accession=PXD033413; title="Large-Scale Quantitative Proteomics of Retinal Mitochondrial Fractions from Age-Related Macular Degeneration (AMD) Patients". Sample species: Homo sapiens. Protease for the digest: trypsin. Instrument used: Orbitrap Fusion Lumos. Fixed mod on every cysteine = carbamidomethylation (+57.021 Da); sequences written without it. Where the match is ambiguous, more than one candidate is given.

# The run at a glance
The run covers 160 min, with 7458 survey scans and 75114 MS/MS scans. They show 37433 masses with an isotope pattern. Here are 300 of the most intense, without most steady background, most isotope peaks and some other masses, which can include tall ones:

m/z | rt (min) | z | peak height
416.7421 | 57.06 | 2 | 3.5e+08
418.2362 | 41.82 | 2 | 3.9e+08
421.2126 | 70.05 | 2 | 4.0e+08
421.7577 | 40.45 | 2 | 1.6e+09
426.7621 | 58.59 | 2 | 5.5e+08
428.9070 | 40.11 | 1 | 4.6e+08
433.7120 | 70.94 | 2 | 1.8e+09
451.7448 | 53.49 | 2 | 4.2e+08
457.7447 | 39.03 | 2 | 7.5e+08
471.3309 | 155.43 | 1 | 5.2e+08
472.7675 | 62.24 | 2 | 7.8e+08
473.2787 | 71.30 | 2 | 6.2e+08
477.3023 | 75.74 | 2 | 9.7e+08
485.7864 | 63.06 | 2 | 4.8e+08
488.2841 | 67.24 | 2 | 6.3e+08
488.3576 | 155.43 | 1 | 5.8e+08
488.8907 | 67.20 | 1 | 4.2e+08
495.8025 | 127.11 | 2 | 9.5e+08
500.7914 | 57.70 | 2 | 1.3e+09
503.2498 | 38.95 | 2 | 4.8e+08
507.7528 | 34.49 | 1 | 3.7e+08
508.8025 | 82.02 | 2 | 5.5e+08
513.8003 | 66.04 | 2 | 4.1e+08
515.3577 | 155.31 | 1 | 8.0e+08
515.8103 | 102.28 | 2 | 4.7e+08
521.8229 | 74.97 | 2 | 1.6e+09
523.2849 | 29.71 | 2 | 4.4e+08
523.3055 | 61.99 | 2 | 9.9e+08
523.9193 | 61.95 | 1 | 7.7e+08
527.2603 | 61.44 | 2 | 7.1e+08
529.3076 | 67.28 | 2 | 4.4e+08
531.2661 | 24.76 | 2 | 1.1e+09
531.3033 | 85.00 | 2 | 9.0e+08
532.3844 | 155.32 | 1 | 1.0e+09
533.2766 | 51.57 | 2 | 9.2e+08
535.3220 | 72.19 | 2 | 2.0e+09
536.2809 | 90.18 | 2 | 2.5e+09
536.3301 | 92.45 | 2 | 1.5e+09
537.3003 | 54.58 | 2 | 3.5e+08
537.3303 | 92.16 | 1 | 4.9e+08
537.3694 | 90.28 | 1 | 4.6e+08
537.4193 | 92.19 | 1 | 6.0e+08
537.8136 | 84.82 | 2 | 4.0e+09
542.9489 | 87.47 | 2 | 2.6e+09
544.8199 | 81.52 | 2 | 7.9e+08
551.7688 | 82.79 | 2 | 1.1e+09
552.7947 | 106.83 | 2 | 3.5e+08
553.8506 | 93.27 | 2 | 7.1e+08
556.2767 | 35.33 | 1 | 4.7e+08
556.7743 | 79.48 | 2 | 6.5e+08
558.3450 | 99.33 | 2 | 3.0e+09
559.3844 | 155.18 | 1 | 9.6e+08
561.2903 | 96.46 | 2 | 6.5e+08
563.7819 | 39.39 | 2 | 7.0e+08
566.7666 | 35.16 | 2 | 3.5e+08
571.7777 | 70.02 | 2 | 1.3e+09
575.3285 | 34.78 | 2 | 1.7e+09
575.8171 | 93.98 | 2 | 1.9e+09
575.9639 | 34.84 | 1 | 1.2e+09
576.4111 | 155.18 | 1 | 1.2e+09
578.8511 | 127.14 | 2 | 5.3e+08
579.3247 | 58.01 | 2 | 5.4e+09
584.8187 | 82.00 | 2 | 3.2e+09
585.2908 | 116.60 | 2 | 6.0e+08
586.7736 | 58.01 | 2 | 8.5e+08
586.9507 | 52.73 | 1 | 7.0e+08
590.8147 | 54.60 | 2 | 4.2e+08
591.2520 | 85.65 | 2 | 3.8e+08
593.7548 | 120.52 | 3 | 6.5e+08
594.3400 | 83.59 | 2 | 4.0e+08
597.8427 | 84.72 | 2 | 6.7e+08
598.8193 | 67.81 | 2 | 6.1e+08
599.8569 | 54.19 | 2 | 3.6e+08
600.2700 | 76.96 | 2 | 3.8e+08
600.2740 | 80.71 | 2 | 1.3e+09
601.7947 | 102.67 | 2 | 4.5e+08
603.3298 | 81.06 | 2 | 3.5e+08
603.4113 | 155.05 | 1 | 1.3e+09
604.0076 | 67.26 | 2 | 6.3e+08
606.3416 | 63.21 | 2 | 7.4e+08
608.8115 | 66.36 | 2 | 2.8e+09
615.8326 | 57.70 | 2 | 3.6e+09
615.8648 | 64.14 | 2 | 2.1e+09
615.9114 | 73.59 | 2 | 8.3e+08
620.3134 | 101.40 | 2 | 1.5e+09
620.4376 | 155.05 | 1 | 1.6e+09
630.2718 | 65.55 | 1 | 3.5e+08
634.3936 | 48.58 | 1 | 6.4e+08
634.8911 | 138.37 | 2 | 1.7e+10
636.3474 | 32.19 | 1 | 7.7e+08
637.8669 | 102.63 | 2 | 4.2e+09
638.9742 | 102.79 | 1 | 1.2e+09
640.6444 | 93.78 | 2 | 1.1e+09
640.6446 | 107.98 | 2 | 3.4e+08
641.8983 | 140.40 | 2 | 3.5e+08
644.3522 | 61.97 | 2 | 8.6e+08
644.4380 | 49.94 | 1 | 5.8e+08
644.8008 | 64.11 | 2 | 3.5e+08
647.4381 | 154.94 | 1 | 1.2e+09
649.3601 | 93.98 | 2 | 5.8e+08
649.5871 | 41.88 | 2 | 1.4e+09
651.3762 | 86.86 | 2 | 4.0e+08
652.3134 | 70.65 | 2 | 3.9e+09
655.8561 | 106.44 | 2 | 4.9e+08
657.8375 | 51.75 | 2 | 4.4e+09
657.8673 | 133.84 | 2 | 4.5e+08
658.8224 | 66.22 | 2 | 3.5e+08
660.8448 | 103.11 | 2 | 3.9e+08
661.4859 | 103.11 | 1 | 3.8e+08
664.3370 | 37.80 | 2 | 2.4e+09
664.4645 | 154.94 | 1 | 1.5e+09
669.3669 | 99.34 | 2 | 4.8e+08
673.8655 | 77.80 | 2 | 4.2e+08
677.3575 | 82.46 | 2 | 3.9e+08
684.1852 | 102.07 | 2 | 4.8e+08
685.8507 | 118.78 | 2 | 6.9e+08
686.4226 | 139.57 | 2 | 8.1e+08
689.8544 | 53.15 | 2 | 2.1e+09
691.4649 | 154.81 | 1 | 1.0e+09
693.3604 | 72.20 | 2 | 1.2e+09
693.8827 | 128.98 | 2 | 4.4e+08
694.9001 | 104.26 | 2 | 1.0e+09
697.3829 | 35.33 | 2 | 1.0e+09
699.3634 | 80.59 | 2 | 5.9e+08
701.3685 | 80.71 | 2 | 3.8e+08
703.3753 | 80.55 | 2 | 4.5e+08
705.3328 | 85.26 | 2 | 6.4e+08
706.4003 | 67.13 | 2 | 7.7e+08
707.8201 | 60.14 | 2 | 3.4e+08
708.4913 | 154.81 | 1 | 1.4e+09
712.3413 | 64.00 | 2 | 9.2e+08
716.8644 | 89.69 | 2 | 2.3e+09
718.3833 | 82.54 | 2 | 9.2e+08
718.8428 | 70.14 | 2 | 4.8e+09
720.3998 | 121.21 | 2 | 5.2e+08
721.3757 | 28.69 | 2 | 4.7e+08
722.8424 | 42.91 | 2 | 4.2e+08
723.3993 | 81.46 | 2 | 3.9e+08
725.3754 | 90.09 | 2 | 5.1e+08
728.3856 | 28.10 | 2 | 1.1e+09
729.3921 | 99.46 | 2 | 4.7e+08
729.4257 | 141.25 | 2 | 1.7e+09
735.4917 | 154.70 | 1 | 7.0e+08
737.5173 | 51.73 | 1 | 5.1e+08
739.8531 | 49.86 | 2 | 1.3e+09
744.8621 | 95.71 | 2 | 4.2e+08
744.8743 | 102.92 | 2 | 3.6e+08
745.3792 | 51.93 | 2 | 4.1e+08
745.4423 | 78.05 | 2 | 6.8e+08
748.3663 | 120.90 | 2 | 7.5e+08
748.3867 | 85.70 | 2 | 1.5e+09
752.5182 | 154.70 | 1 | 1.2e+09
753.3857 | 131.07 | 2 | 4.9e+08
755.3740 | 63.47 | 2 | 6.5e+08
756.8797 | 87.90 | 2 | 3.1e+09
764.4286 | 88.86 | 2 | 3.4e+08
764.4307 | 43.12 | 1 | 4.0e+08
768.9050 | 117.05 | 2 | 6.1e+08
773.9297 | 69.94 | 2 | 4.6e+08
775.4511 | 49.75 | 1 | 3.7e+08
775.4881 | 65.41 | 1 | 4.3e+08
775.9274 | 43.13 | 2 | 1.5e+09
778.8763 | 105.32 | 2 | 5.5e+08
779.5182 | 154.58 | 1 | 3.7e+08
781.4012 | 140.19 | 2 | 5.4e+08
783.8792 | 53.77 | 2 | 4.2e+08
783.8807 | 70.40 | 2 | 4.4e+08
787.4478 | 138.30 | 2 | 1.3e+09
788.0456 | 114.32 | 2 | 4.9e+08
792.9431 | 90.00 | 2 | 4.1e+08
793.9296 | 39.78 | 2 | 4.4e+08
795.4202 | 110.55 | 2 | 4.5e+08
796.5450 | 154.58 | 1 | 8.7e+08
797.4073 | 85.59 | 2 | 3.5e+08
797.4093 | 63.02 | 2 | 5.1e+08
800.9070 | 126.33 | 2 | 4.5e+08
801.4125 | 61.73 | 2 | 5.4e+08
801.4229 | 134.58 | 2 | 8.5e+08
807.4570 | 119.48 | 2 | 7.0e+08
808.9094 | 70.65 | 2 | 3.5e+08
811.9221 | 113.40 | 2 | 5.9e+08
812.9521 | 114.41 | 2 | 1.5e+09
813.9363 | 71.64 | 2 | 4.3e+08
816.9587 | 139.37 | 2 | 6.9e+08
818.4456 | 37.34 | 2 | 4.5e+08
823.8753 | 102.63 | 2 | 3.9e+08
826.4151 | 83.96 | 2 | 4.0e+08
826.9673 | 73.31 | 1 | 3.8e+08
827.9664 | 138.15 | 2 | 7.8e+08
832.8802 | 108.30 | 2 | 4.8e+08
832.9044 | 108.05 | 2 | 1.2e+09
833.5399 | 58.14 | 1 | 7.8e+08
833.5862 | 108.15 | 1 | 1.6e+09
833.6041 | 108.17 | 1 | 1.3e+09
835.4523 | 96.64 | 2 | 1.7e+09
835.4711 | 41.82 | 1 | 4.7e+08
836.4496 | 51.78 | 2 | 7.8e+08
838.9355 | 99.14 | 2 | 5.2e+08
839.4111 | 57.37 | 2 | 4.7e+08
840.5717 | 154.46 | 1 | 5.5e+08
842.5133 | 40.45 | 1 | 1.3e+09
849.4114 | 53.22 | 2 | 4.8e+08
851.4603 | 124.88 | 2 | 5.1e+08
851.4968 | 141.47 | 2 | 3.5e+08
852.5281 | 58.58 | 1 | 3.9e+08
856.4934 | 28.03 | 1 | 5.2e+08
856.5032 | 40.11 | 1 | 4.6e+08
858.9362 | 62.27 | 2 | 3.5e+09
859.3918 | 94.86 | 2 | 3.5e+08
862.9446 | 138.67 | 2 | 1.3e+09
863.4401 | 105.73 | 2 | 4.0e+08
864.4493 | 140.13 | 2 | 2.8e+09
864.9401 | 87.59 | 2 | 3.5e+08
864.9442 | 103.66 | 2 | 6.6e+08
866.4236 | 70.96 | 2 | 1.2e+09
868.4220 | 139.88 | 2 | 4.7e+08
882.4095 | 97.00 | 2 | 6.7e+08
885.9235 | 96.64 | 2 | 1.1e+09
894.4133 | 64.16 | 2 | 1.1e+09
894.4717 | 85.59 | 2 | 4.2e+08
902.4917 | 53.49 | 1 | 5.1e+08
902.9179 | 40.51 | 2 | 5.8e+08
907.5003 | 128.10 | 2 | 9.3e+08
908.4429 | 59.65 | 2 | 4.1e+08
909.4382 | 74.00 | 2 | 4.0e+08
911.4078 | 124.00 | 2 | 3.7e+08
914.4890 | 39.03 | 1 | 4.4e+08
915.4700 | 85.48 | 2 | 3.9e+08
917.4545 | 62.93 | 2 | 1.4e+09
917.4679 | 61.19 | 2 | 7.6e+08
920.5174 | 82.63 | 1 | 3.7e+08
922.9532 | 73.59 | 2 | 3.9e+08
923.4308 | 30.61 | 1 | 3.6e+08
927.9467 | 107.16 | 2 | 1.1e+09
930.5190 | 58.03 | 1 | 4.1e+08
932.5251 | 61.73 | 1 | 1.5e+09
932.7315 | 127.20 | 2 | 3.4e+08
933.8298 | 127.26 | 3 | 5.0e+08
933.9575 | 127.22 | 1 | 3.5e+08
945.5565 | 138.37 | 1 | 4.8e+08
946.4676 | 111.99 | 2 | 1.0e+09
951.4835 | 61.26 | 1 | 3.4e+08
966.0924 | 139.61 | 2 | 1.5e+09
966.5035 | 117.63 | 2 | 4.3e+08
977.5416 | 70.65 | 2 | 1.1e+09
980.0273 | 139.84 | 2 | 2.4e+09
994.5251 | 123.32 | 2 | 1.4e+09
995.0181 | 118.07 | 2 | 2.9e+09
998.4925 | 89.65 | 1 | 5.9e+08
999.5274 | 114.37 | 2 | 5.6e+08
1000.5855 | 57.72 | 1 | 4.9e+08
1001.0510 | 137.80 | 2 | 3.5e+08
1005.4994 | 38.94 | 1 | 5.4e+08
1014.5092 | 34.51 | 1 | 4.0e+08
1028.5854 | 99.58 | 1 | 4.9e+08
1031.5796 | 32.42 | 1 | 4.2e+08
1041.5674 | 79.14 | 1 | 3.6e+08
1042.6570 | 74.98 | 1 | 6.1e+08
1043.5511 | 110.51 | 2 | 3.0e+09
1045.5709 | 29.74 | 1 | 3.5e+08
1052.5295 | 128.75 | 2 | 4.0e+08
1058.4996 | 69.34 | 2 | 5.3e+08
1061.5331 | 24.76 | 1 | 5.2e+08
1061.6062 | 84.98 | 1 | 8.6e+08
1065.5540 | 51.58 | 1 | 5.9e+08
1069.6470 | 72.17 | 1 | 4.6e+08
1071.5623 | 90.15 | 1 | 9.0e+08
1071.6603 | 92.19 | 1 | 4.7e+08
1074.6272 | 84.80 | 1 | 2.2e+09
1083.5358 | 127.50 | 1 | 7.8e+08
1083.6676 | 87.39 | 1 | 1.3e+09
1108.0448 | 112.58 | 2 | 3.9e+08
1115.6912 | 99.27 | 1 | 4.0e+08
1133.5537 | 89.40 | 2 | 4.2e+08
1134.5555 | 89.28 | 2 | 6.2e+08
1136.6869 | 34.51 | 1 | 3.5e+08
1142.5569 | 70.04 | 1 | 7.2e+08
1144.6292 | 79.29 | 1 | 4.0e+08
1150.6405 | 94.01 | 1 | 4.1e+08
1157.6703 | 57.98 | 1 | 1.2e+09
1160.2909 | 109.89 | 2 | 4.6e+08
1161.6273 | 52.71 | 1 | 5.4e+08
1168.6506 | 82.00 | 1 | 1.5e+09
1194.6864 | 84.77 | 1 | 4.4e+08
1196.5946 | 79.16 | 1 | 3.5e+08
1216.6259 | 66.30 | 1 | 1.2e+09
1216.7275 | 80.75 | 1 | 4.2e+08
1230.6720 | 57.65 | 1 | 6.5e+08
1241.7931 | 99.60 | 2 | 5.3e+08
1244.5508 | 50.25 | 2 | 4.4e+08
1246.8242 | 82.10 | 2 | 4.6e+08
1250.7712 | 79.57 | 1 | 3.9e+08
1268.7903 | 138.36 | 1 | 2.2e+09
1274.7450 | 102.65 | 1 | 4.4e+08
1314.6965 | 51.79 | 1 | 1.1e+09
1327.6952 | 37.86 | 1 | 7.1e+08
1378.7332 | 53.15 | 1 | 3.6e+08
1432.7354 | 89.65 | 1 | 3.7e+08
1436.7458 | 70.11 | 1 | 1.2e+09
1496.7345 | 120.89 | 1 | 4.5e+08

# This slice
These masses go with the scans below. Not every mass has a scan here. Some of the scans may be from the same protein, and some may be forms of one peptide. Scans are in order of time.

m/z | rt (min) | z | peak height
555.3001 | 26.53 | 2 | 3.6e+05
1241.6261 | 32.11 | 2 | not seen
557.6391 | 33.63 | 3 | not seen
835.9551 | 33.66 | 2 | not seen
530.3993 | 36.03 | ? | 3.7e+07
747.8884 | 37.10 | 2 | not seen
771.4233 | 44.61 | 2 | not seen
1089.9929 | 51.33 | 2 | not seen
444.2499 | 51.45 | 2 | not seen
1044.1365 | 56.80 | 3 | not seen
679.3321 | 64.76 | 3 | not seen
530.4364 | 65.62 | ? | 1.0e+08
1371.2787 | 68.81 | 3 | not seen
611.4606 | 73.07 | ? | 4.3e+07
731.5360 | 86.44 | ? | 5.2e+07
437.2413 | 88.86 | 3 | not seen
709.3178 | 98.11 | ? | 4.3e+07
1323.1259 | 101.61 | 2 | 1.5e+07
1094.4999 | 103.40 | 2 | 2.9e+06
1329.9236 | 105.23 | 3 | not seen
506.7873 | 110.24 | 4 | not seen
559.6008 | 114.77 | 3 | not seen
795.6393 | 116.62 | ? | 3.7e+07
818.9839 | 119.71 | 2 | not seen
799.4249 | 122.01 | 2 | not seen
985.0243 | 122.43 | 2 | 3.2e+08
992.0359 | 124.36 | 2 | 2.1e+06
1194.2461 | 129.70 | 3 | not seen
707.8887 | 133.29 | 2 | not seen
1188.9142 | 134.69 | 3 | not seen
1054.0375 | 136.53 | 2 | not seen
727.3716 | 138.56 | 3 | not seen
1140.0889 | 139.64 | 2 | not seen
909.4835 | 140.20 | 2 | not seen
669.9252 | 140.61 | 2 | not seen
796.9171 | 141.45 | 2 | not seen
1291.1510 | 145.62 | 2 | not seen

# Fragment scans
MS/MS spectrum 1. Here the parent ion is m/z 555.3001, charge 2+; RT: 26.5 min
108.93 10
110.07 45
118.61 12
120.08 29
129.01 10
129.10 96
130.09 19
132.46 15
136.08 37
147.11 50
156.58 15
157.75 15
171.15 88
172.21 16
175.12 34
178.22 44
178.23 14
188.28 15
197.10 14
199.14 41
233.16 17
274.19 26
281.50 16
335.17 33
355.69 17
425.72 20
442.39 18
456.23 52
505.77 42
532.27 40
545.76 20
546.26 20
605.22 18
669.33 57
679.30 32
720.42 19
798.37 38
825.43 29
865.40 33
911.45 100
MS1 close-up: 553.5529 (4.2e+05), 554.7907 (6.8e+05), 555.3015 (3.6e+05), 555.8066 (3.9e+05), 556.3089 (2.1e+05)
Sequences that fit:
* VVLEHEEVR (very strong)
Protein: Coatomer subunit gamma-1 (COPG1, Q9Y678)
Annotated peaks: 110.07 [H immonium], 171.15 [a2], 175.12 [y1], 199.14 [b2], 274.19 [y2], 335.17 [y5²⁺], 456.23 [y7²⁺], 505.77 [y8²⁺], 532.27 [y4], 669.33 [y5], 798.37 [y6], 911.45 [y7]

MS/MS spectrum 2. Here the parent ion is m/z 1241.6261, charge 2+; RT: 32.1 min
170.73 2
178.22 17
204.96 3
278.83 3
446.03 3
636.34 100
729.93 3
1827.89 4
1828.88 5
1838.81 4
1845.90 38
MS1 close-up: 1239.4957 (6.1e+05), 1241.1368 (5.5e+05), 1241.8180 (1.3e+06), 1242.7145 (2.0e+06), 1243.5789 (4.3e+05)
Sequences that fit: not identified

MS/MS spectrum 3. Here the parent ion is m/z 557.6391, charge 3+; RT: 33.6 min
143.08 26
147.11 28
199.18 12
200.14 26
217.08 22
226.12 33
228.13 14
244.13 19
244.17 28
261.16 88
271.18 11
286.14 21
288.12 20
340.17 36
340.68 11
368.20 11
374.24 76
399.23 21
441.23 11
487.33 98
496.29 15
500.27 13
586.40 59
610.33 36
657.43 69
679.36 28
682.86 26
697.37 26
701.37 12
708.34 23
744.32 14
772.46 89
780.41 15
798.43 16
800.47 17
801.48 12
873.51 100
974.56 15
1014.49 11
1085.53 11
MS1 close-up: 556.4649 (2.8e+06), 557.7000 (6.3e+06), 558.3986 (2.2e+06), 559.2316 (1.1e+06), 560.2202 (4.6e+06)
Sequences that fit:
* AAKPGANSTTDAVLLNK (very strong)
Protein: Inositol 1,4,5-trisphosphate-gated calcium channel ITPR1 (ITPR1, Q14643)
Annotated peaks: 143.08 [b2], 147.11 [y1], 200.14 [internal AK], 217.08 [internal TD], 226.12 [internal PGA], 228.13 [internal LN], 244.13 [y2-NH3], 244.17 [y4²⁺], 261.16 [y2], 271.18 [b3], 286.14 [internal DAV], 288.12 [internal TDA], 374.24 [y3], 399.23 [internal DAVL], 441.23 [b10-H2O²⁺], 487.33 [y4], 496.29 [b6], 586.40 [y5], 610.33 [b7], 657.43 [y6], 679.36 [b8-H2O], 697.37 [b8], 772.46 [y7], 780.41 [b9-H2O], 798.43 [b9], 873.51 [y8], 974.56 [y9], 1014.49 [b11], 1085.53 [b12]

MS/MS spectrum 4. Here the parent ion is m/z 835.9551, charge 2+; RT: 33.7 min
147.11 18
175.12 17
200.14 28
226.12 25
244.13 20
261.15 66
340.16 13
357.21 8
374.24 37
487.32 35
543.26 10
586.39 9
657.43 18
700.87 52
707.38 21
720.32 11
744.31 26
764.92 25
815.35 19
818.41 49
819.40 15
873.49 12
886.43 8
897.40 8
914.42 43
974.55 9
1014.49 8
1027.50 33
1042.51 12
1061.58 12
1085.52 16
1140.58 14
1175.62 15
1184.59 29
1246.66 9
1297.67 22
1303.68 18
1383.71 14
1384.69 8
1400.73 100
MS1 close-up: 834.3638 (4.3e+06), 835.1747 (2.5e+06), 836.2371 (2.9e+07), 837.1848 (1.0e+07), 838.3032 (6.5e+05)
Same neutral mass as scan 3, in a different charge state and at about the same time. Recurring here: scan 3's b12, y1, y2, y3, y4, y5, y6 and y9.
Sequences that fit:
* AAKPGANSTTDAVLLNK (very strong)
Protein: Inositol 1,4,5-trisphosphate-gated calcium channel ITPR1 (ITPR1, Q14643)
Annotated peaks: 147.11 [y1], 200.14 [internal AK], 226.12 [internal PGA], 244.13 [y2-NH3], 261.15 [y2], 340.16 [internal PGAN], 357.21 [y3-NH3], 374.24 [y3], 487.32 [y4], 543.26 [b12²⁺], 586.39 [y5], 657.43 [y6], 700.87 [y14²⁺], 764.92 [y15²⁺], 974.55 [y9], 1061.58 [y10], 1085.52 [b12], 1175.62 [y11], 1184.59 [b13], 1246.66 [y12], 1297.67 [b14], 1303.68 [y13], 1383.71 [y14-NH3], 1400.73 [y14]

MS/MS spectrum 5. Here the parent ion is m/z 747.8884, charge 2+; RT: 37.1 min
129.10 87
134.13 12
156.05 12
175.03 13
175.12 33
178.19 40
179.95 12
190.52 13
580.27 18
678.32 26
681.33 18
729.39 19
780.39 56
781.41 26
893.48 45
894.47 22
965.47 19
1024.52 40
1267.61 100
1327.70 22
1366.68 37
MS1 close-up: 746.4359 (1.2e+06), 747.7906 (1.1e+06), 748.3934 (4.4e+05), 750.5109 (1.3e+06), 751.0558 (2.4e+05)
Sequences that fit:
* KVNEMIVTGQYGR (very strong)
Protein: Large ribosomal subunit protein bL21m (MRPL21, Q7Z2W9)
Annotated peaks: 175.12 [y1], 681.33 [y6], 780.39 [y7], 893.48 [y8], 1024.52 [y9], 1267.61 [y11], 1366.68 [y12]

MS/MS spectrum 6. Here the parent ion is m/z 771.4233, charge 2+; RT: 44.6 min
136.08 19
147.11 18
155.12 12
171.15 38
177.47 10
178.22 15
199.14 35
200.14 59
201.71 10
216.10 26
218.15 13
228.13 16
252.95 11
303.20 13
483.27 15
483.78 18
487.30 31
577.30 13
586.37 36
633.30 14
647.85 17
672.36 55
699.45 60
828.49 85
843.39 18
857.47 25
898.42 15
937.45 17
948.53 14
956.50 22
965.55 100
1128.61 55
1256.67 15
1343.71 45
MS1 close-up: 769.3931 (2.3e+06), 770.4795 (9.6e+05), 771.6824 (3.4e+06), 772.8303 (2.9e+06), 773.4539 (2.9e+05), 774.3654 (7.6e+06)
Sequences that fit:
* VVSQYHELVVQAR(+14.02) (strong)
Protein: MICOS complex subunit MIC60 (IMMT, Q16891)
Annotated peaks: 136.08 [Y immonium], 171.15 [a2], 199.14 [b2], 200.14 [internal VQ-CO], 216.10 [internal SQ], 228.13 [internal VQ], 483.27 [y8²⁺], 487.30 [y4], 577.30 [b5], 586.37 [y5], 672.36 [y11²⁺], 699.45 [y6], 828.49 [y7], 843.39 [b7], 948.53 [y8-NH3], 965.55 [y8], 1128.61 [y9], 1256.67 [y10], 1343.71 [y11]

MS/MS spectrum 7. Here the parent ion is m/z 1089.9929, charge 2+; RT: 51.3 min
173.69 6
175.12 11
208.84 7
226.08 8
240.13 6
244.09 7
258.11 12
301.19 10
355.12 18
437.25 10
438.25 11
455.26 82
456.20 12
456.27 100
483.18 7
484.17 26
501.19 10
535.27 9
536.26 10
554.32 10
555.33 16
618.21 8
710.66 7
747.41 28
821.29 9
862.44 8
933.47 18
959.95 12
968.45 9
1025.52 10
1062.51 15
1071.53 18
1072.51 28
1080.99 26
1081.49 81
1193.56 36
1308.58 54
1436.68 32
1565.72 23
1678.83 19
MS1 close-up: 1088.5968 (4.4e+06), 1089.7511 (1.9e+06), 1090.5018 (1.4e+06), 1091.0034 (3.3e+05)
Sequences that fit:
* QDQELEKDMEADQTTLER (very strong)
Protein: ATP-binding cassette sub-family C member 9 (ABCC9, O60706)
Annotated peaks: 175.12 [y1], 226.08 [b2-H2O], 244.09 [b2], 258.11 [internal QE], 355.12 [b3-NH3], 483.18 [b4-H2O], 484.17 [b4-NH3], 501.19 [b4], 747.41 [y6], 862.44 [y7], 933.47 [y8], 959.95 [y16-NH3²⁺], 968.45 [y16²⁺], 1062.51 [y9], 1080.99 [p-H2O²⁺], 1081.49 [p-NH3²⁺], 1193.56 [y10], 1308.58 [y11], 1436.68 [y12], 1565.72 [y13], 1678.83 [y14]

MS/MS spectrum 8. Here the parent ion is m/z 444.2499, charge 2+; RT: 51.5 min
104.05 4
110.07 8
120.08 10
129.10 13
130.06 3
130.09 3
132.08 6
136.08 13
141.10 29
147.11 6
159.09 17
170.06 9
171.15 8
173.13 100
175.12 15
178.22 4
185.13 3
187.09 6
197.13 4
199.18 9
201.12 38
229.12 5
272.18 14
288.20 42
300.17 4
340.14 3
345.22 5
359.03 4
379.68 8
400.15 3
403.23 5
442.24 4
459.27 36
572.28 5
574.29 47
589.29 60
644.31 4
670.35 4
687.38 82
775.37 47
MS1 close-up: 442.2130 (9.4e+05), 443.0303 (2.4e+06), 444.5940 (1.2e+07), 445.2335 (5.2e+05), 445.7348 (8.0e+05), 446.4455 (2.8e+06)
Sequences that fit:
* SLLDNGLR (very strong)
Protein: Cytochrome b-c1 complex subunit 1, mitochondrial (UQCRC1, P31930)
Annotated peaks: 173.13 [a2], 175.12 [y1], 201.12 [b2], 229.12 [internal LD], 288.20 [y2], 345.22 [y3], 442.24 [y4-NH3], 459.27 [y4], 574.29 [y5], 670.35 [y6-NH3], 687.38 [y6]

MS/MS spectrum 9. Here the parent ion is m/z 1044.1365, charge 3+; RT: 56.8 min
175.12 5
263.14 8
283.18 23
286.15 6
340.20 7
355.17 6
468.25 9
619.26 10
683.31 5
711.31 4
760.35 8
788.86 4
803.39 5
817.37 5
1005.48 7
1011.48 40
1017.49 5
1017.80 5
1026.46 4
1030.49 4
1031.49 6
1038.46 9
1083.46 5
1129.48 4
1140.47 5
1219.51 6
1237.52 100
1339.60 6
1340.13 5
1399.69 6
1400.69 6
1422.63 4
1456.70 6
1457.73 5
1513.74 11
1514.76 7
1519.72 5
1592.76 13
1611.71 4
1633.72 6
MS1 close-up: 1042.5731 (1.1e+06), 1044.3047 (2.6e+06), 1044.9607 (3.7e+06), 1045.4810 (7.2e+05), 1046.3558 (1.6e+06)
Sequences that fit:
* RES(+79.97)LTSFGNGPLSAGGPGKPGGGGGGSGSSSMSR (moderate)
* RESLTS(+79.97)FGNGPLSAGGPGKPGGGGGGSGSSSMSR (very weak)
The fragments leave the site open.
Protein: Inositol 1,4,5-trisphosphate-gated calcium channel ITPR1 (ITPR1, Q14643)
Annotated peaks, taking the likeliest candidate: 175.12 [y1], 283.18 [internal PGK], 286.15 [b2], 340.20 [internal GPGK], 355.17 [b3-H3PO4], 468.25 [b4-H3PO4], 619.26 [y15²⁺], 683.31 [y16²⁺], 711.31 [y7], 760.35 [y18²⁺], 788.86 [y19²⁺], 803.39 [b7-H3PO4], 817.37 [y20²⁺], 1011.48 [p-H3PO4³⁺], 1031.49 [b10-H3PO4], 1038.46 [p-NH3³⁺], 1083.46 [y13], 1129.48 [b10], 1140.47 [y14], 1219.51 [y15-H2O], 1237.52 [y15], 1339.60 [b12], 1399.69 [b14-H3PO4], 1400.69 [b14-H3PO4 iso1], 1422.63 [y17], 1456.70 [b15-H3PO4], 1513.74 [b16-H3PO4], 1611.71 [b16], 1633.72 [y20]

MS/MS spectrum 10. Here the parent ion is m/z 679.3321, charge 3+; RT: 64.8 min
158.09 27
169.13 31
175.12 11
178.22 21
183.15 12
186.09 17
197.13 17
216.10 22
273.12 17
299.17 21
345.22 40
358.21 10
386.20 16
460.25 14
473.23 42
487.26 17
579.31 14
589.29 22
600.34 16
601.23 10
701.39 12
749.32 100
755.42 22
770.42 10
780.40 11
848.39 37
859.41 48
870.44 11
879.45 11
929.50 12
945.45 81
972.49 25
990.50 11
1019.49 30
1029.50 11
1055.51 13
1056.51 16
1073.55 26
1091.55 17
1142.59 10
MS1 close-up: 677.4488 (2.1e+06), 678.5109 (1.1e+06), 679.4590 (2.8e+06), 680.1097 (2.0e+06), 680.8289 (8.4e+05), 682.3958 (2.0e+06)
Sequences that fit:
* NALVSHLD(-18.01)GTTPVCEDIGR (weak)
* NALVSHLDGT(-18.01)TPVCEDIGR (very weak)
* NALVS(-18.01)HLDGTTPVCEDIGR (very weak)
The fragments leave the site open.
Protein: Cytochrome b-c1 complex subunit 1, mitochondrial (UQCRC1, P31930)
Annotated peaks, taking the likeliest candidate: 158.09 [a2], 169.13 [internal PV-CO], 175.12 [y1], 186.09 [b2], 197.13 [internal PV], 299.17 [b3], 345.22 [y3], 460.25 [y4], 473.23 [y8²⁺], 589.29 [y5], 749.32 [y6], 848.39 [y7], 945.45 [y8], 972.49 [b10-H2O], 990.50 [b10], 1073.55 [b11-H2O], 1091.55 [b11]

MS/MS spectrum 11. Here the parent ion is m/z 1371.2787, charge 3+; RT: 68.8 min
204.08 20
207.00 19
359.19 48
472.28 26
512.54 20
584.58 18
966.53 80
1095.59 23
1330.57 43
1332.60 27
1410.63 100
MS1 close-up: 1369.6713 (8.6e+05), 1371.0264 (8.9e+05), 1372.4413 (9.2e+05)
Sequences that fit:
* APTPVSASSEVSPESQEDSETPAEEDSGSEQPPNSVLPDK isolated at M+1 (weak)
Protein: Pleckstrin homology domain-containing family O member 2 (PLEKHO2, Q8TD55), if the peptide is right
Annotated peaks: 359.19 [y3], 472.28 [y4], 966.53 [y9]

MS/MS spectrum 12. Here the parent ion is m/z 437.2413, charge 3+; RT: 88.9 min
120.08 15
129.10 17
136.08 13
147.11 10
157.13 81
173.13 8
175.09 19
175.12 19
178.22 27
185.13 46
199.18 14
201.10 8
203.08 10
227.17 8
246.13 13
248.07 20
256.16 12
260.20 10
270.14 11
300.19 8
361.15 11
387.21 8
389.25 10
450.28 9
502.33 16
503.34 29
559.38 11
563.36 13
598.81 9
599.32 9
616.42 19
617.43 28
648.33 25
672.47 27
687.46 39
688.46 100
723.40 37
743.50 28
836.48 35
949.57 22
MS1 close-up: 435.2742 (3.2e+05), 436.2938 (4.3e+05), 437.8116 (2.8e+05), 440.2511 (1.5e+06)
Sequences that fit:
* ISCLLCIFKR (very strong)
Protein: Inositol 1,4,5-trisphosphate-gated calcium channel ITPR1 (ITPR1, Q14643)
Annotated peaks: 120.08 [F immonium], 173.13 [a2], 175.12 [y1], 361.15 [b3], 387.21 [internal CLL], 450.28 [y3], 563.36 [y4], 598.81 [y9²⁺], 599.32 [y9²⁺ iso1], 723.40 [y5], 836.48 [y6], 949.57 [y7]

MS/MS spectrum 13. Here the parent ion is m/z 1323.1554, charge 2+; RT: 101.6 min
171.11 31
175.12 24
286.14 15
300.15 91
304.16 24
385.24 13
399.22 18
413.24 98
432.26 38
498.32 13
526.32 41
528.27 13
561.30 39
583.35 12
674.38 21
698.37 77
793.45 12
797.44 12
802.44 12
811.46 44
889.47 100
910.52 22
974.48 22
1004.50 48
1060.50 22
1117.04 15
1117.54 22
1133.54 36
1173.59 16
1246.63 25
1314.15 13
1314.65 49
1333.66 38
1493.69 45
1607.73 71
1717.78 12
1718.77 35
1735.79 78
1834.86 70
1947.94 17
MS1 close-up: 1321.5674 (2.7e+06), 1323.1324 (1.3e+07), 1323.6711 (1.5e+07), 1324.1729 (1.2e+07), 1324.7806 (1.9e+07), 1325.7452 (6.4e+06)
Sequences that fit:
* AVELLGDIVQNCSLEDSQIEKER (very strong)
Protein: Cytochrome b-c1 complex subunit 1, mitochondrial (UQCRC1, P31930)
Annotated peaks: 171.11 [b2], 175.12 [y1], 286.14 [internal LGD], 300.15 [b3], 304.16 [y2], 385.24 [a4], 399.22 [internal LLGD], 413.24 [b4], 432.26 [y3], 526.32 [b5], 561.30 [y4], 583.35 [b6], 674.38 [y5], 698.37 [b7], 793.45 [b8-H2O], 802.44 [y6], 811.46 [b8], 889.47 [y7], 910.52 [b9], 974.48 [y16²⁺], 1004.50 [y8], 1060.50 [y18²⁺], 1117.04 [y19²⁺], 1117.54 [y19²⁺ iso1], 1133.54 [y9], 1173.59 [y20²⁺], 1246.63 [y10], 1314.15 [p-H2O²⁺], 1314.65 [p-NH3²⁺], 1333.66 [y11], 1493.69 [y12], 1607.73 [y13], 1717.78 [y14-H2O], 1718.77 [y14-NH3], 1735.79 [y14], 1834.86 [y15], 1947.94 [y16]

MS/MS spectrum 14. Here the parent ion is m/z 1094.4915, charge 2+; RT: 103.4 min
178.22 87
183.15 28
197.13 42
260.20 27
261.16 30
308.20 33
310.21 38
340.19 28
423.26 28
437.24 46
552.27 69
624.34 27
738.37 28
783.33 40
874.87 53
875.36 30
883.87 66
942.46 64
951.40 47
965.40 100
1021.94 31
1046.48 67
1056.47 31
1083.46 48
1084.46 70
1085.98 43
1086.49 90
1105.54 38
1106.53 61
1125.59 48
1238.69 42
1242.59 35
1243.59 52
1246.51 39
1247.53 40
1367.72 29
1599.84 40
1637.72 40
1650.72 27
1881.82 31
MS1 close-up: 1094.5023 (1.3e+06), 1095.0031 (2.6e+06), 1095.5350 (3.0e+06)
Sequences that fit:
* PPLEDSCFHYGFNSNYLK (very strong)
Protein: Epoxide hydrolase 1 (EPHX1, P07099)
Annotated peaks: 260.20 [y2], 308.20 [b3], 340.19 [internal PLE], 423.26 [y3], 437.24 [b4], 552.27 [b5], 624.34 [y5], 738.37 [y6], 942.46 [y8], 1083.46 [b9], 1085.98 [p-NH3²⁺], 1086.49 [p-NH3²⁺ iso1], 1105.54 [y9], 1242.59 [y10], 1243.59 [y10 iso1], 1246.51 [b10]

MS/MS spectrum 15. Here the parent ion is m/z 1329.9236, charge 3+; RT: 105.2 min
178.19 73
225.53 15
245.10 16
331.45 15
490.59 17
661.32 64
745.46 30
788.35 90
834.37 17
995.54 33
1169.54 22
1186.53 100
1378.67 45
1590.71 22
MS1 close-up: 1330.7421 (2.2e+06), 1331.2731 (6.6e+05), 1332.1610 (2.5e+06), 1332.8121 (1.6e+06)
Sequences that fit:
* HLATGHYLAAEVDPDFEEECLEFQPSVDPDQDASR (weak)
Protein: Inositol 1,4,5-trisphosphate-gated calcium channel ITPR1 (ITPR1, Q14643), if the peptide is right
Annotated peaks: 788.35 [y7], 1186.53 [y11], 1378.67 [b13], 1590.71 [y14]

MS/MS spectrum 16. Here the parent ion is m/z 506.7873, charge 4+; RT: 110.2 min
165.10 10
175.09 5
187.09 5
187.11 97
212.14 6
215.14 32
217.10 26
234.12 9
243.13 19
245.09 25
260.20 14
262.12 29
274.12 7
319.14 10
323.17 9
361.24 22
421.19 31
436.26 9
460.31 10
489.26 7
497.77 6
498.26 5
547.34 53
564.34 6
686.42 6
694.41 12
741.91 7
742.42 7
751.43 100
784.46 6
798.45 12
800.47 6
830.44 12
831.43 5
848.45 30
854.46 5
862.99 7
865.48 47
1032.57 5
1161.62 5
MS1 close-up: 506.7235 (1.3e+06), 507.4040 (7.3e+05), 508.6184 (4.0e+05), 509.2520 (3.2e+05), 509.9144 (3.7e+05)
Sequences that fit:
* IEGLDIHFIHVKPPQLPA (weak)
Protein: Epoxide hydrolase 1 (EPHX1, P07099), if the peptide is right
Annotated peaks: 187.11 [y2], 215.14 [a2], 243.13 [b2], 323.17 [internal PPQ], 436.26 [internal PPQL], 741.91 [b13-NH3²⁺], 854.46 [b15-NH3²⁺], 862.99 [b15²⁺]

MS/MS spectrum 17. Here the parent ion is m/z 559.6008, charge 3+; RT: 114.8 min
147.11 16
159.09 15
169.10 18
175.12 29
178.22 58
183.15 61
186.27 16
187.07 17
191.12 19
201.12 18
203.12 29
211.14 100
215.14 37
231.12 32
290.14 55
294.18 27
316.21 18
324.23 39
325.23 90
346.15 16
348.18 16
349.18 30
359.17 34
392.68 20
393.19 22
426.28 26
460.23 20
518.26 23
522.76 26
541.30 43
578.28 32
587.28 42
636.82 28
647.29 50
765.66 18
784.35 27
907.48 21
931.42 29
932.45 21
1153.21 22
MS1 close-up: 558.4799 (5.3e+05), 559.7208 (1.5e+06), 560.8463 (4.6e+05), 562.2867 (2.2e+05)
Sequences that fit:
* EGAFVELFHEIDDR (very strong)
Protein: Phospholipid-transporting ATPase ABCA1 (ABCA1, O95477)
Annotated peaks: 175.12 [y1], 187.07 [b2], 290.14 [y2], 392.68 [y6²⁺], 518.26 [y4], 522.76 [y8²⁺], 578.28 [y9-H2O²⁺], 587.28 [y9²⁺], 636.82 [b11²⁺], 647.29 [y5], 784.35 [y6], 931.42 [y7]

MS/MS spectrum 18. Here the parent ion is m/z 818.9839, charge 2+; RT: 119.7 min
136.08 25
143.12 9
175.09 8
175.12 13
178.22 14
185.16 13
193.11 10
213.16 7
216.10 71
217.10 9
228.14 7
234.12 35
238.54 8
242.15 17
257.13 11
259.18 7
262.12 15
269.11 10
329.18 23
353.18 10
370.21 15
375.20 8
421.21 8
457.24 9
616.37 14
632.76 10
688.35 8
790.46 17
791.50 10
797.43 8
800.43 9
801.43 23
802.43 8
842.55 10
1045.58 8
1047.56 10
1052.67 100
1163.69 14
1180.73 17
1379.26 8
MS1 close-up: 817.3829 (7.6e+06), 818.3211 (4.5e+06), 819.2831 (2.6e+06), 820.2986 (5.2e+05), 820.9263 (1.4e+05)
Sequences that fit:
* SQLQQPLLINLEIK (strong)
Protein: Nesprin-2 (SYNE2, Q8WXH0)
Annotated peaks: 216.10 [b2], 228.14 [internal IN], 242.15 [internal QL], 257.13 [internal QQ], 329.18 [b3], 370.21 [internal QLQ], 457.24 [b4], 616.37 [y5], 1052.67 [y9], 1180.73 [y10]

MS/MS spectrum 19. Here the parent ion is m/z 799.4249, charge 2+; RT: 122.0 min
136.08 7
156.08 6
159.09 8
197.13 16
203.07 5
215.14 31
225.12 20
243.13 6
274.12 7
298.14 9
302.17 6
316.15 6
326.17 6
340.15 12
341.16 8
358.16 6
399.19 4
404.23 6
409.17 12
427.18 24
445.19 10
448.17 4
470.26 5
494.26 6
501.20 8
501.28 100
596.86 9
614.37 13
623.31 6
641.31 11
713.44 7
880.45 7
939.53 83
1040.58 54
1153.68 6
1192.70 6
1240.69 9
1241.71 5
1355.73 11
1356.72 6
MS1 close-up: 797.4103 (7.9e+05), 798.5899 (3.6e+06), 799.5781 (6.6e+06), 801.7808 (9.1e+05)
Sequences that fit: no confident match

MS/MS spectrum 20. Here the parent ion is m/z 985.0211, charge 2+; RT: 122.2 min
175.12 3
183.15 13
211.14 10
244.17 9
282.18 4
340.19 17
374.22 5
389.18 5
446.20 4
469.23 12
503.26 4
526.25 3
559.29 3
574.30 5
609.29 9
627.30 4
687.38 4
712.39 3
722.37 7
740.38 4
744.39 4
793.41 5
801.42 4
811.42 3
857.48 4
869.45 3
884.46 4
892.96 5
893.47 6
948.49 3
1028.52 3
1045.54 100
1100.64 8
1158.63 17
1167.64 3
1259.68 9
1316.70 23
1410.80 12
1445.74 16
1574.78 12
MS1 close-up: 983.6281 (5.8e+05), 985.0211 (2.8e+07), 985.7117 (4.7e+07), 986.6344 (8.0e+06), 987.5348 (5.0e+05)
Sequences that fit:
* IAPLEEGTLPFNLAEAQR (very strong)
Protein: Electrogenic aspartate/glutamate antiporter SLC25A13, mitochondrial (SLC25A13, Q9UJS0)
Annotated peaks: 175.12 [y1], 183.15 [internal PL-CO], 211.14 [internal PL], 282.18 [b3], 340.19 [internal PLE], 374.22 [y3], 469.23 [internal PLEE], 503.26 [y4], 526.25 [internal PLEEG], 574.30 [y5], 627.30 [internal PLEEGT], 687.38 [y6], 793.41 [b8-H2O], 801.42 [y7], 811.42 [b8], 892.96 [y16²⁺], 893.47 [y16²⁺ iso1], 948.49 [y8], 1028.52 [y9-NH3], 1045.54 [y9], 1158.63 [y10], 1259.68 [y11], 1316.70 [y12], 1445.74 [y13], 1574.78 [y14]
Likely interfering peptide: IGPYQPNVPVGIDYVIPK (2+, m/z 985.04): 244.17 [y2], 559.29 [b5], 869.45 [b8], 1100.64 [y10], 1410.80 [y13]

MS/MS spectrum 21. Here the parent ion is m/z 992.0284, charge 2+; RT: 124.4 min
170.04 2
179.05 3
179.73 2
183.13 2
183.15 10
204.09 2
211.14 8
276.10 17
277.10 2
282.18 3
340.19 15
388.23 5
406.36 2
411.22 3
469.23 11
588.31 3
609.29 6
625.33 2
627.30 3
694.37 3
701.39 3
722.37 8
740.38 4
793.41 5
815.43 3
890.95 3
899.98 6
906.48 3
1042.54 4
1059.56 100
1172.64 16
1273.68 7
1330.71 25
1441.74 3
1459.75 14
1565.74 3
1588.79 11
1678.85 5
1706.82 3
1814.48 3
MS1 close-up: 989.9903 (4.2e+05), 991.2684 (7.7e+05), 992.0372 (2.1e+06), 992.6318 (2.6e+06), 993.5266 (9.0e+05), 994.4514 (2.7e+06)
Relative to scan 20, the neutral mass is about 14.01 Da heavier. Recurring here: that scan's b3. Moved by the same mass: that scan's y3 to 388.23, y5 to 588.31, y6 to 701.39, y7 to 815.43, y9 to 1059.56.
Sequences that fit:
* IAPLEEGTLPFNLAEAQR(+14.02) (moderate)
Protein: Electrogenic aspartate/glutamate antiporter SLC25A13, mitochondrial (SLC25A13, Q9UJS0), if the peptide is right
Annotated peaks: 183.15 [internal PL-CO], 211.14 [internal PL], 282.18 [b3], 340.19 [internal PLE], 388.23 [y3], 411.22 [internal APLE], 469.23 [internal PLEE], 588.31 [y5], 627.30 [internal PLEEGT], 701.39 [y6], 793.41 [b8-H2O], 815.43 [y7], 1042.54 [y9-NH3], 1059.56 [y9], 1172.64 [y10], 1273.68 [y11], 1330.71 [y12], 1441.74 [y13-H2O], 1459.75 [y13], 1588.79 [y14]

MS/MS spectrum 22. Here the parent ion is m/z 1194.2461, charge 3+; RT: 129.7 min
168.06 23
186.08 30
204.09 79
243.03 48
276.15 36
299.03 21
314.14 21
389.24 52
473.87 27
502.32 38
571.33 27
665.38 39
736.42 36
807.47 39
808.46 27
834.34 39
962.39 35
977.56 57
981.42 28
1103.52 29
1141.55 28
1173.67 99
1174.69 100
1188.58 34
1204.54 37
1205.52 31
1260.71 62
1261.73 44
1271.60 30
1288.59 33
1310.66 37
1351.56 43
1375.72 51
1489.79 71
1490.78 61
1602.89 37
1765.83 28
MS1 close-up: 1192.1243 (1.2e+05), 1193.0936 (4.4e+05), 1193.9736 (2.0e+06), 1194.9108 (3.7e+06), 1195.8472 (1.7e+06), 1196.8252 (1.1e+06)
Sequences that fit:
* ESGYM(+15.99)HIQCTKPDTVGSALNDSPVGLAAYILEK (strong)
Protein: Epoxide hydrolase 1 (EPHX1, P07099)
Annotated peaks: 276.15 [y2], 389.24 [y3], 502.32 [y4], 665.38 [y5], 736.42 [y6], 807.47 [y7], 834.34 [b7], 962.39 [b8], 977.56 [y9], 981.42 [b18-NH3²⁺], 1103.52 [b20²⁺], 1173.67 [y11], 1188.58 [p-NH3³⁺], 1204.54 [b22²⁺], 1260.71 [y12], 1351.56 [b11], 1375.72 [y13], 1489.79 [y14], 1490.78 [y28-NH3²⁺], 1602.89 [y15]

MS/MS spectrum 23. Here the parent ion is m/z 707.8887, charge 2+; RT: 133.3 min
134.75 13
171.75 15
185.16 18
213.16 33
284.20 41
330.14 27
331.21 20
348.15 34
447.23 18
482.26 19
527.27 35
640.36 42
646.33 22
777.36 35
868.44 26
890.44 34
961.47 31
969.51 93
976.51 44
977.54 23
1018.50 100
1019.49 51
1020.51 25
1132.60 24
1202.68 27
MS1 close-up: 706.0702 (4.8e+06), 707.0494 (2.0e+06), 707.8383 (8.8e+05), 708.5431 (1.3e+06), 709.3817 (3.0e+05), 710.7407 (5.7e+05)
Sequences that fit:
* LGLLGALMAEDGVR (very strong)
Protein: Sentrin-specific protease 3 (SENP3, Q9H4L4)
Annotated peaks: 284.20 [b3], 331.21 [y3], 777.36 [y7], 890.44 [y8], 961.47 [y9], 1018.50 [y10]

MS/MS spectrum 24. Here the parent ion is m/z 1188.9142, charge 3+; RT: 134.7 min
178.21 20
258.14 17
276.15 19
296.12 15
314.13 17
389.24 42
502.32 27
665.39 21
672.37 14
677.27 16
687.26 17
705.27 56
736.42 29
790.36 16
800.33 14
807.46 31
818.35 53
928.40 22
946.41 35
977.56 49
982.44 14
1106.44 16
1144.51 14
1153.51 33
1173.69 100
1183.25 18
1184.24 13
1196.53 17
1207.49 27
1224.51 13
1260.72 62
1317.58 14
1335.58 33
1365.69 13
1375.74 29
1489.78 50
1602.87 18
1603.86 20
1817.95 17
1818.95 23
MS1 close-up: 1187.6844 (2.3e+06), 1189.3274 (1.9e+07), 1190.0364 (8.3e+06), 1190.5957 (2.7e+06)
Compared with scan 22, the neutral mass is about 16.00 Da lighter. Shared peaks include that scan's y6, y7, y9, y11, y12, y13, y14 and y15. Moved by the same mass, divided by the ion's charge: that scan's b7 to 818.35, b8 to 946.41, b11 to 1335.58, b22²⁺ to 1196.53.
Sequences that fit:
* ESGYMHIQCTKPDTVGSALNDSPVGLAAYILEK (very strong)
Protein: Epoxide hydrolase 1 (EPHX1, P07099)
Annotated peaks: 258.14 [y2-H2O], 276.15 [y2], 296.12 [internal PDT-H2O], 314.13 [internal PDT], 389.24 [y3], 502.32 [y4], 665.39 [y5], 677.27 [a6], 687.26 [b6-H2O], 705.27 [b6], 736.42 [y6], 790.36 [a7], 800.33 [b7-H2O], 807.46 [y7], 818.35 [b7], 928.40 [b8-H2O], 946.41 [b8], 977.56 [y9], 1106.44 [b9], 1144.51 [b21-NH3²⁺], 1173.69 [y11], 1183.25 [p-NH3³⁺], 1196.53 [b22²⁺], 1207.49 [b10], 1260.72 [y12], 1317.58 [b11-H2O], 1335.58 [b11], 1365.69 [y26-NH3²⁺], 1375.74 [y13], 1489.78 [y14], 1602.87 [y15], 1603.86 [y15 iso1], 1817.95 [y18], 1818.95 [y18 iso1]

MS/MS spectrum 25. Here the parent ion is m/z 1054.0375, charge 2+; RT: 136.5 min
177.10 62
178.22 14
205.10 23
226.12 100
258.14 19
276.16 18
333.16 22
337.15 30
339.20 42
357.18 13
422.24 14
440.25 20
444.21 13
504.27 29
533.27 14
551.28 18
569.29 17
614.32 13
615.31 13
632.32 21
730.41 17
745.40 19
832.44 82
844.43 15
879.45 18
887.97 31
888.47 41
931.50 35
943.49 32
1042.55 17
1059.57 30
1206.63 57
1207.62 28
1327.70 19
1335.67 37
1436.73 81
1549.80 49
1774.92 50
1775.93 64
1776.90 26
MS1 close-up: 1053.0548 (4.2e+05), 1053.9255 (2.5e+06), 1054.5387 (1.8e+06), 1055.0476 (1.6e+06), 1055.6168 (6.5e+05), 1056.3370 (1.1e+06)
Sequences that fit:
* GFQPQLTEFQVSLQDLEK (very strong)
Protein: Nuclease EXOG, mitochondrial (EXOG, Q9Y2C4)
Annotated peaks: 177.10 [a2], 205.10 [b2], 226.12 [internal QP], 258.14 [y2-H2O], 276.16 [y2], 333.16 [b3], 339.20 [internal PQL], 440.25 [internal PQLT], 444.21 [internal SLQD], 504.27 [y4], 569.29 [internal PQLTE], 614.32 [y5-H2O], 615.31 [y5-NH3], 632.32 [y5], 745.40 [y6], 832.44 [y7], 879.45 [y15-NH3²⁺], 887.97 [y15²⁺], 888.47 [y15²⁺ iso1], 931.50 [y8], 943.49 [y16-NH3²⁺], 1042.55 [y9-NH3], 1059.57 [y9], 1206.63 [y10], 1335.67 [y11], 1436.73 [y12], 1549.80 [y13], 1774.92 [y15], 1775.93 [y15 iso1]

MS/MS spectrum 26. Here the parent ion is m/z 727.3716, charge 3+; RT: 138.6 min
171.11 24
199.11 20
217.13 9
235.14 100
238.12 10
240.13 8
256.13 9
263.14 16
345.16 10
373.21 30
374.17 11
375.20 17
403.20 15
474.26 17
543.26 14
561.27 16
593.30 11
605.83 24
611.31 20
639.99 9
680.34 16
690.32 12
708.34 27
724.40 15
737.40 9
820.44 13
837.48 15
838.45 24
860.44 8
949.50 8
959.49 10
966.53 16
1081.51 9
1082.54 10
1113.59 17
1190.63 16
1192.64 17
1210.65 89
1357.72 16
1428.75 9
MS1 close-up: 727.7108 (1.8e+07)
Sequences that fit:
* YVPTGFSAFPFELLHTPEK (very strong)
Protein: Epoxide hydrolase 1 (EPHX1, P07099)
Annotated peaks: 171.11 [internal PT-CO], 199.11 [internal PT], 235.14 [a2], 238.12 [internal PTG-H2O], 256.13 [internal PTG], 263.14 [b2], 373.21 [y3], 374.17 [internal PFE], 403.20 [internal PTGF], 474.26 [y4], 561.27 [internal PTGFSA], 593.30 [y5-H2O], 605.83 [y10²⁺], 611.31 [y5], 639.99 [y17³⁺], 724.40 [y6], 737.40 [internal PFELLH], 837.48 [y7], 860.44 [y15²⁺], 949.50 [y8-NH3], 959.49 [y17²⁺], 966.53 [y8], 1113.59 [y9], 1192.64 [y10-H2O], 1210.65 [y10], 1357.72 [y11], 1428.75 [y12]

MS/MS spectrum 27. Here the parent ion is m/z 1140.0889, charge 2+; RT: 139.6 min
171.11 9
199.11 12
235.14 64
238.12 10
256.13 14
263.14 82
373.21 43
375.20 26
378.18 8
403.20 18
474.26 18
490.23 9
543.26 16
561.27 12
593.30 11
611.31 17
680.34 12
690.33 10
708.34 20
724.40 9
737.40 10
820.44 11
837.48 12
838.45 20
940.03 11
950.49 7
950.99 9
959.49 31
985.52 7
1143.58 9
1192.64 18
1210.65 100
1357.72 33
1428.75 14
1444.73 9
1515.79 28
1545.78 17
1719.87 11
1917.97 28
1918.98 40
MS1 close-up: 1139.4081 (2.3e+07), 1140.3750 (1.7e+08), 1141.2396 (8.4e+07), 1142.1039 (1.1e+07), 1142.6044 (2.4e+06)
Compared with scan 26, the neutral mass is about 99.07 Da heavier. Recurring here: scan 26's y4, y5, y6, y7, y10, y11, y12 and y17²⁺.
Sequences that fit:
* VYVPTGFSAFPFELLHTPEK (very strong)
Protein: Epoxide hydrolase 1 (EPHX1, P07099)
Annotated peaks: 171.11 [internal PT-CO], 199.11 [internal PT], 235.14 [a2], 238.12 [internal PTG-H2O], 256.13 [internal PTG], 263.14 [b2], 373.21 [y3], 403.20 [internal PTGF], 474.26 [y4], 490.23 [internal PTGFS], 561.27 [internal PTGFSA], 593.30 [y5-H2O], 611.31 [y5], 724.40 [y6], 737.40 [internal PFELLH], 837.48 [y7], 950.49 [y17-H2O²⁺], 950.99 [y17-NH3²⁺], 959.49 [y17²⁺], 1192.64 [y10-H2O], 1210.65 [y10], 1357.72 [y11], 1428.75 [y12], 1515.79 [y13], 1719.87 [y15], 1917.97 [y17], 1918.98 [y17 iso1]

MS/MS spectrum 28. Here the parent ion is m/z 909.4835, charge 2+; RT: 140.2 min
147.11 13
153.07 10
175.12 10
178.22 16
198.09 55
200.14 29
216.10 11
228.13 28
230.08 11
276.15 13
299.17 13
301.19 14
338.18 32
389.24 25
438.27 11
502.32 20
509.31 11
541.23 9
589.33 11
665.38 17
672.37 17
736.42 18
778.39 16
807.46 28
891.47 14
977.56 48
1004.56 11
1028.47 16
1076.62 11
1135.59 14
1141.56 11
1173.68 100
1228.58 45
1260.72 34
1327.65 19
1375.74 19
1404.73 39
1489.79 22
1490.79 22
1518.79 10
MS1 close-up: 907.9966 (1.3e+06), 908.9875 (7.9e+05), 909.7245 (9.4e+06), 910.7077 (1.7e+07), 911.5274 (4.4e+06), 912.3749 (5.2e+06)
Compared with scan 24, the neutral mass is about 1746.77 Da lighter. Recurring here: that scan's y5, y6, y7, y9, y11, y12, y13 and y14.
Sequences that fit:
* GSALNDSPVGLAAYILEK (very strong)
Protein: Epoxide hydrolase 1 (EPHX1, P07099)
Annotated peaks: 147.11 [y1], 198.09 [b3-H2O], 200.14 [internal LN-CO], 216.10 [b3], 228.13 [internal LN], 230.08 [internal ND], 276.15 [y2], 299.17 [internal ALN], 389.24 [y3], 438.27 [internal PVGLA], 502.32 [y4], 509.31 [internal PVGLAA], 541.23 [b6-NH3], 665.38 [y5], 736.42 [y6], 807.46 [y7], 977.56 [y9], 1076.62 [y10], 1173.68 [y11], 1260.72 [y12], 1375.74 [y13], 1489.79 [y14], 1490.79 [y14 iso1]

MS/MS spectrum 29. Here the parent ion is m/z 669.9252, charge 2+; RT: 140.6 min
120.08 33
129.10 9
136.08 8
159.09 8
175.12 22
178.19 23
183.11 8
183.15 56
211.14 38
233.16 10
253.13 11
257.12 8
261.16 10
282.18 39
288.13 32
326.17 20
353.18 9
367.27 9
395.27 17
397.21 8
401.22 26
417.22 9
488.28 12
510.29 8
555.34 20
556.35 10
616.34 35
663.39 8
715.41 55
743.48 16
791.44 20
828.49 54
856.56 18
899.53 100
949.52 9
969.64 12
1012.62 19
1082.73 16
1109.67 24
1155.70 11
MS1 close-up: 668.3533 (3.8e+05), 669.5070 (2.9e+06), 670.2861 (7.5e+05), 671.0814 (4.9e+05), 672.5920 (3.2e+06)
Sequences that fit:
* QQLLLTLLLQR (strong)
Protein: Nesprin-2 (SYNE2, Q8WXH0)
Annotated peaks: 175.12 [y1], 257.12 [b2], 353.18 [b3-NH3], 743.48 [y6], 856.56 [y7], 969.64 [y8], 1082.73 [y9]
Likely interfering peptide: IDPLALVQAIER (2+, m/z 669.39): 326.17 [b3], 488.28 [y4], 510.29 [b5], 616.34 [y5], 715.41 [y6], 828.49 [y7], 899.53 [y8], 1012.62 [y9], 1109.67 [y10]

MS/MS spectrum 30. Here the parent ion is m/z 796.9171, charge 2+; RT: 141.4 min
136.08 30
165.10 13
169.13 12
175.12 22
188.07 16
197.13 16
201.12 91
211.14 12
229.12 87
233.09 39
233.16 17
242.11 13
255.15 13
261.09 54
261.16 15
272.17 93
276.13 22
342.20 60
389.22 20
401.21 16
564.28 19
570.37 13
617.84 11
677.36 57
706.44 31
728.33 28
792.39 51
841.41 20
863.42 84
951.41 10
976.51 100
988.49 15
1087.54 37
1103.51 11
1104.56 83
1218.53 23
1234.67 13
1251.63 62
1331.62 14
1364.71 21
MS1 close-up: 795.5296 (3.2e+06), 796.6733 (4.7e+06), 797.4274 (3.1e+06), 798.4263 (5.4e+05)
Sequences that fit:
* DILFQLADLYEPR (very strong)
Protein: Electrogenic aspartate/glutamate antiporter SLC25A13, mitochondrial (SLC25A13, Q9UJS0)
Annotated peaks: 136.08 [Y immonium], 175.12 [y1], 201.12 [a2], 229.12 [b2], 233.16 [internal LF-CO], 255.15 [y2-NH3], 261.16 [internal LF], 272.17 [y2], 276.13 [internal FQ], 342.20 [b3], 389.22 [internal LFQ], 401.21 [y3], 564.28 [y4], 677.36 [y5], 792.39 [y6], 863.42 [y7], 976.51 [y8], 1087.54 [y9-NH3], 1104.56 [y9], 1251.63 [y10], 1364.71 [y11]

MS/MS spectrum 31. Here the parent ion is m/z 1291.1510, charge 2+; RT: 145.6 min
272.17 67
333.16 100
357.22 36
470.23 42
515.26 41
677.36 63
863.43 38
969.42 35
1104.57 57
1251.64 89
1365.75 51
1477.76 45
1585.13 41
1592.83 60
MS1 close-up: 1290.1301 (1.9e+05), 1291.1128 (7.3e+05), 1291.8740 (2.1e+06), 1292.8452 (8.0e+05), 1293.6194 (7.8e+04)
Compared with scan 30, the neutral mass is about 988.47 Da heavier. Recurring here: that scan's y2, y5, y7, y9 and y10.
Sequences that fit:
* FGQVTPMEVDILFQLADLYEPR (strong)
Protein: Electrogenic aspartate/glutamate antiporter SLC25A13, mitochondrial (SLC25A13, Q9UJS0)
Annotated peaks: 272.17 [y2], 333.16 [b3], 515.26 [b5-H2O], 677.36 [y5], 863.43 [y7], 1104.57 [y9], 1251.64 [y10], 1592.83 [y13]

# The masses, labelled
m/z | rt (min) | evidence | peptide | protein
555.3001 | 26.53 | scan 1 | VVLEHEEVR | COPG1
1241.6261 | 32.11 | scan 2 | unknown | -
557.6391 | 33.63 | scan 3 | AAKPGANSTTDAVLLNK | ITPR1
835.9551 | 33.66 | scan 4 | AAKPGANSTTDAVLLNK | ITPR1
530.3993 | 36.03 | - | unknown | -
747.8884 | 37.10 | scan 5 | KVNEMIVTGQYGR | MRPL21
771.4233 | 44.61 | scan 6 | VVSQYHELVVQAR(+14.02) | IMMT
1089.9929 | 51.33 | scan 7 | QDQELEKDMEADQTTLER | ABCC9
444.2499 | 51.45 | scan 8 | SLLDNGLR | UQCRC1
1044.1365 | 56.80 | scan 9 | RES(+79.97)LTSFGNGPLSAGGPGKPGGGGGGSGSSSMSR (site uncertain) | ITPR1
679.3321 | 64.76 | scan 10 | NALVSHLD(-18.01)GTTPVCEDIGR (site uncertain) | UQCRC1
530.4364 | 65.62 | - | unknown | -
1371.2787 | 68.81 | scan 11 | APTPVSASSEVSPESQEDSETPAEEDSGSEQPPNSVLPDK isolated at M+1 (uncertain) | PLEKHO2, if the peptide is right
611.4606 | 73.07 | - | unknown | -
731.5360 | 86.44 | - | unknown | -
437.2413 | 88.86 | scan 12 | ISCLLCIFKR | ITPR1
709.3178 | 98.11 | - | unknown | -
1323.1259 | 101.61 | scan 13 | AVELLGDIVQNCSLEDSQIEKER | UQCRC1
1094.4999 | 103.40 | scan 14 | PPLEDSCFHYGFNSNYLK | EPHX1
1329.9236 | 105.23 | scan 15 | HLATGHYLAAEVDPDFEEECLEFQPSVDPDQDASR (uncertain) | ITPR1, if the peptide is right
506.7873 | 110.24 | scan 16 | IEGLDIHFIHVKPPQLPA (only a guess) | EPHX1, if the peptide is right
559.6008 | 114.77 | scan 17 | EGAFVELFHEIDDR | ABCA1
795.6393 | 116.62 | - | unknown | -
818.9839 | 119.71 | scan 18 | SQLQQPLLINLEIK | SYNE2
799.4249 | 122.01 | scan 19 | unknown | -
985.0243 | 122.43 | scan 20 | IAPLEEGTLPFNLAEAQR | SLC25A13
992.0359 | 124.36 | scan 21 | IAPLEEGTLPFNLAEAQR(+14.02) (uncertain) | SLC25A13, if the peptide is right
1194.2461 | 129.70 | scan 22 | ESGYM(+15.99)HIQCTKPDTVGSALNDSPVGLAAYILEK | EPHX1
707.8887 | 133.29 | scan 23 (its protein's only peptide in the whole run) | LGLLGALMAEDGVR | SENP3 (rests on one peptide)
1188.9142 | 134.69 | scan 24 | ESGYMHIQCTKPDTVGSALNDSPVGLAAYILEK | EPHX1
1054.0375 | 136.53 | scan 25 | GFQPQLTEFQVSLQDLEK | EXOG
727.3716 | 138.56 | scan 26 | YVPTGFSAFPFELLHTPEK | EPHX1
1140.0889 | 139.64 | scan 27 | VYVPTGFSAFPFELLHTPEK | EPHX1
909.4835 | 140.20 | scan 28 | GSALNDSPVGLAAYILEK | EPHX1
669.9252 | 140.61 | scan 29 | QQLLLTLLLQR | SYNE2
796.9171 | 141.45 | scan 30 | DILFQLADLYEPR | SLC25A13
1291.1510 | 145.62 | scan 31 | FGQVTPMEVDILFQLADLYEPR | SLC25A13

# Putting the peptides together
- Scans 3, 4, 9 and 12: 3 peptides of Inositol 1,4,5-trisphosphate-gated calcium channel ITPR1 (ITPR1, Q14643). These scans cover residues 75-91, 1000-1009 and 1762-1795 of its 2758 residues. Scan 15 may belong here too.
- Scans 8, 10 and 13: 3 peptides of Cytochrome b-c1 complex subunit 1, mitochondrial (UQCRC1, P31930). These scans cover residues 51-58, 143-165 and 397-415 of its 480 residues.
- Scans 14, 22, 24, 26, 27 and 28: 5 peptides of Epoxide hydrolase 1 (EPHX1, P07099). These scans cover residues 74-91, 296-328 and 392-411 of its 455 residues. Scan 16 may belong here too.
- Scans 18 and 29: 2 peptides of Nesprin-2 (SYNE2, Q8WXH0). These scans cover residues 3170-3183 and 3524-3534 of its 6885 residues.
- Scans 20, 30 and 31: 3 peptides of Electrogenic aspartate/glutamate antiporter SLC25A13, mitochondrial (SLC25A13, Q9UJS0). These scans cover residues 261-282 and 293-310 of its 675 residues. Scan 21 may belong here too.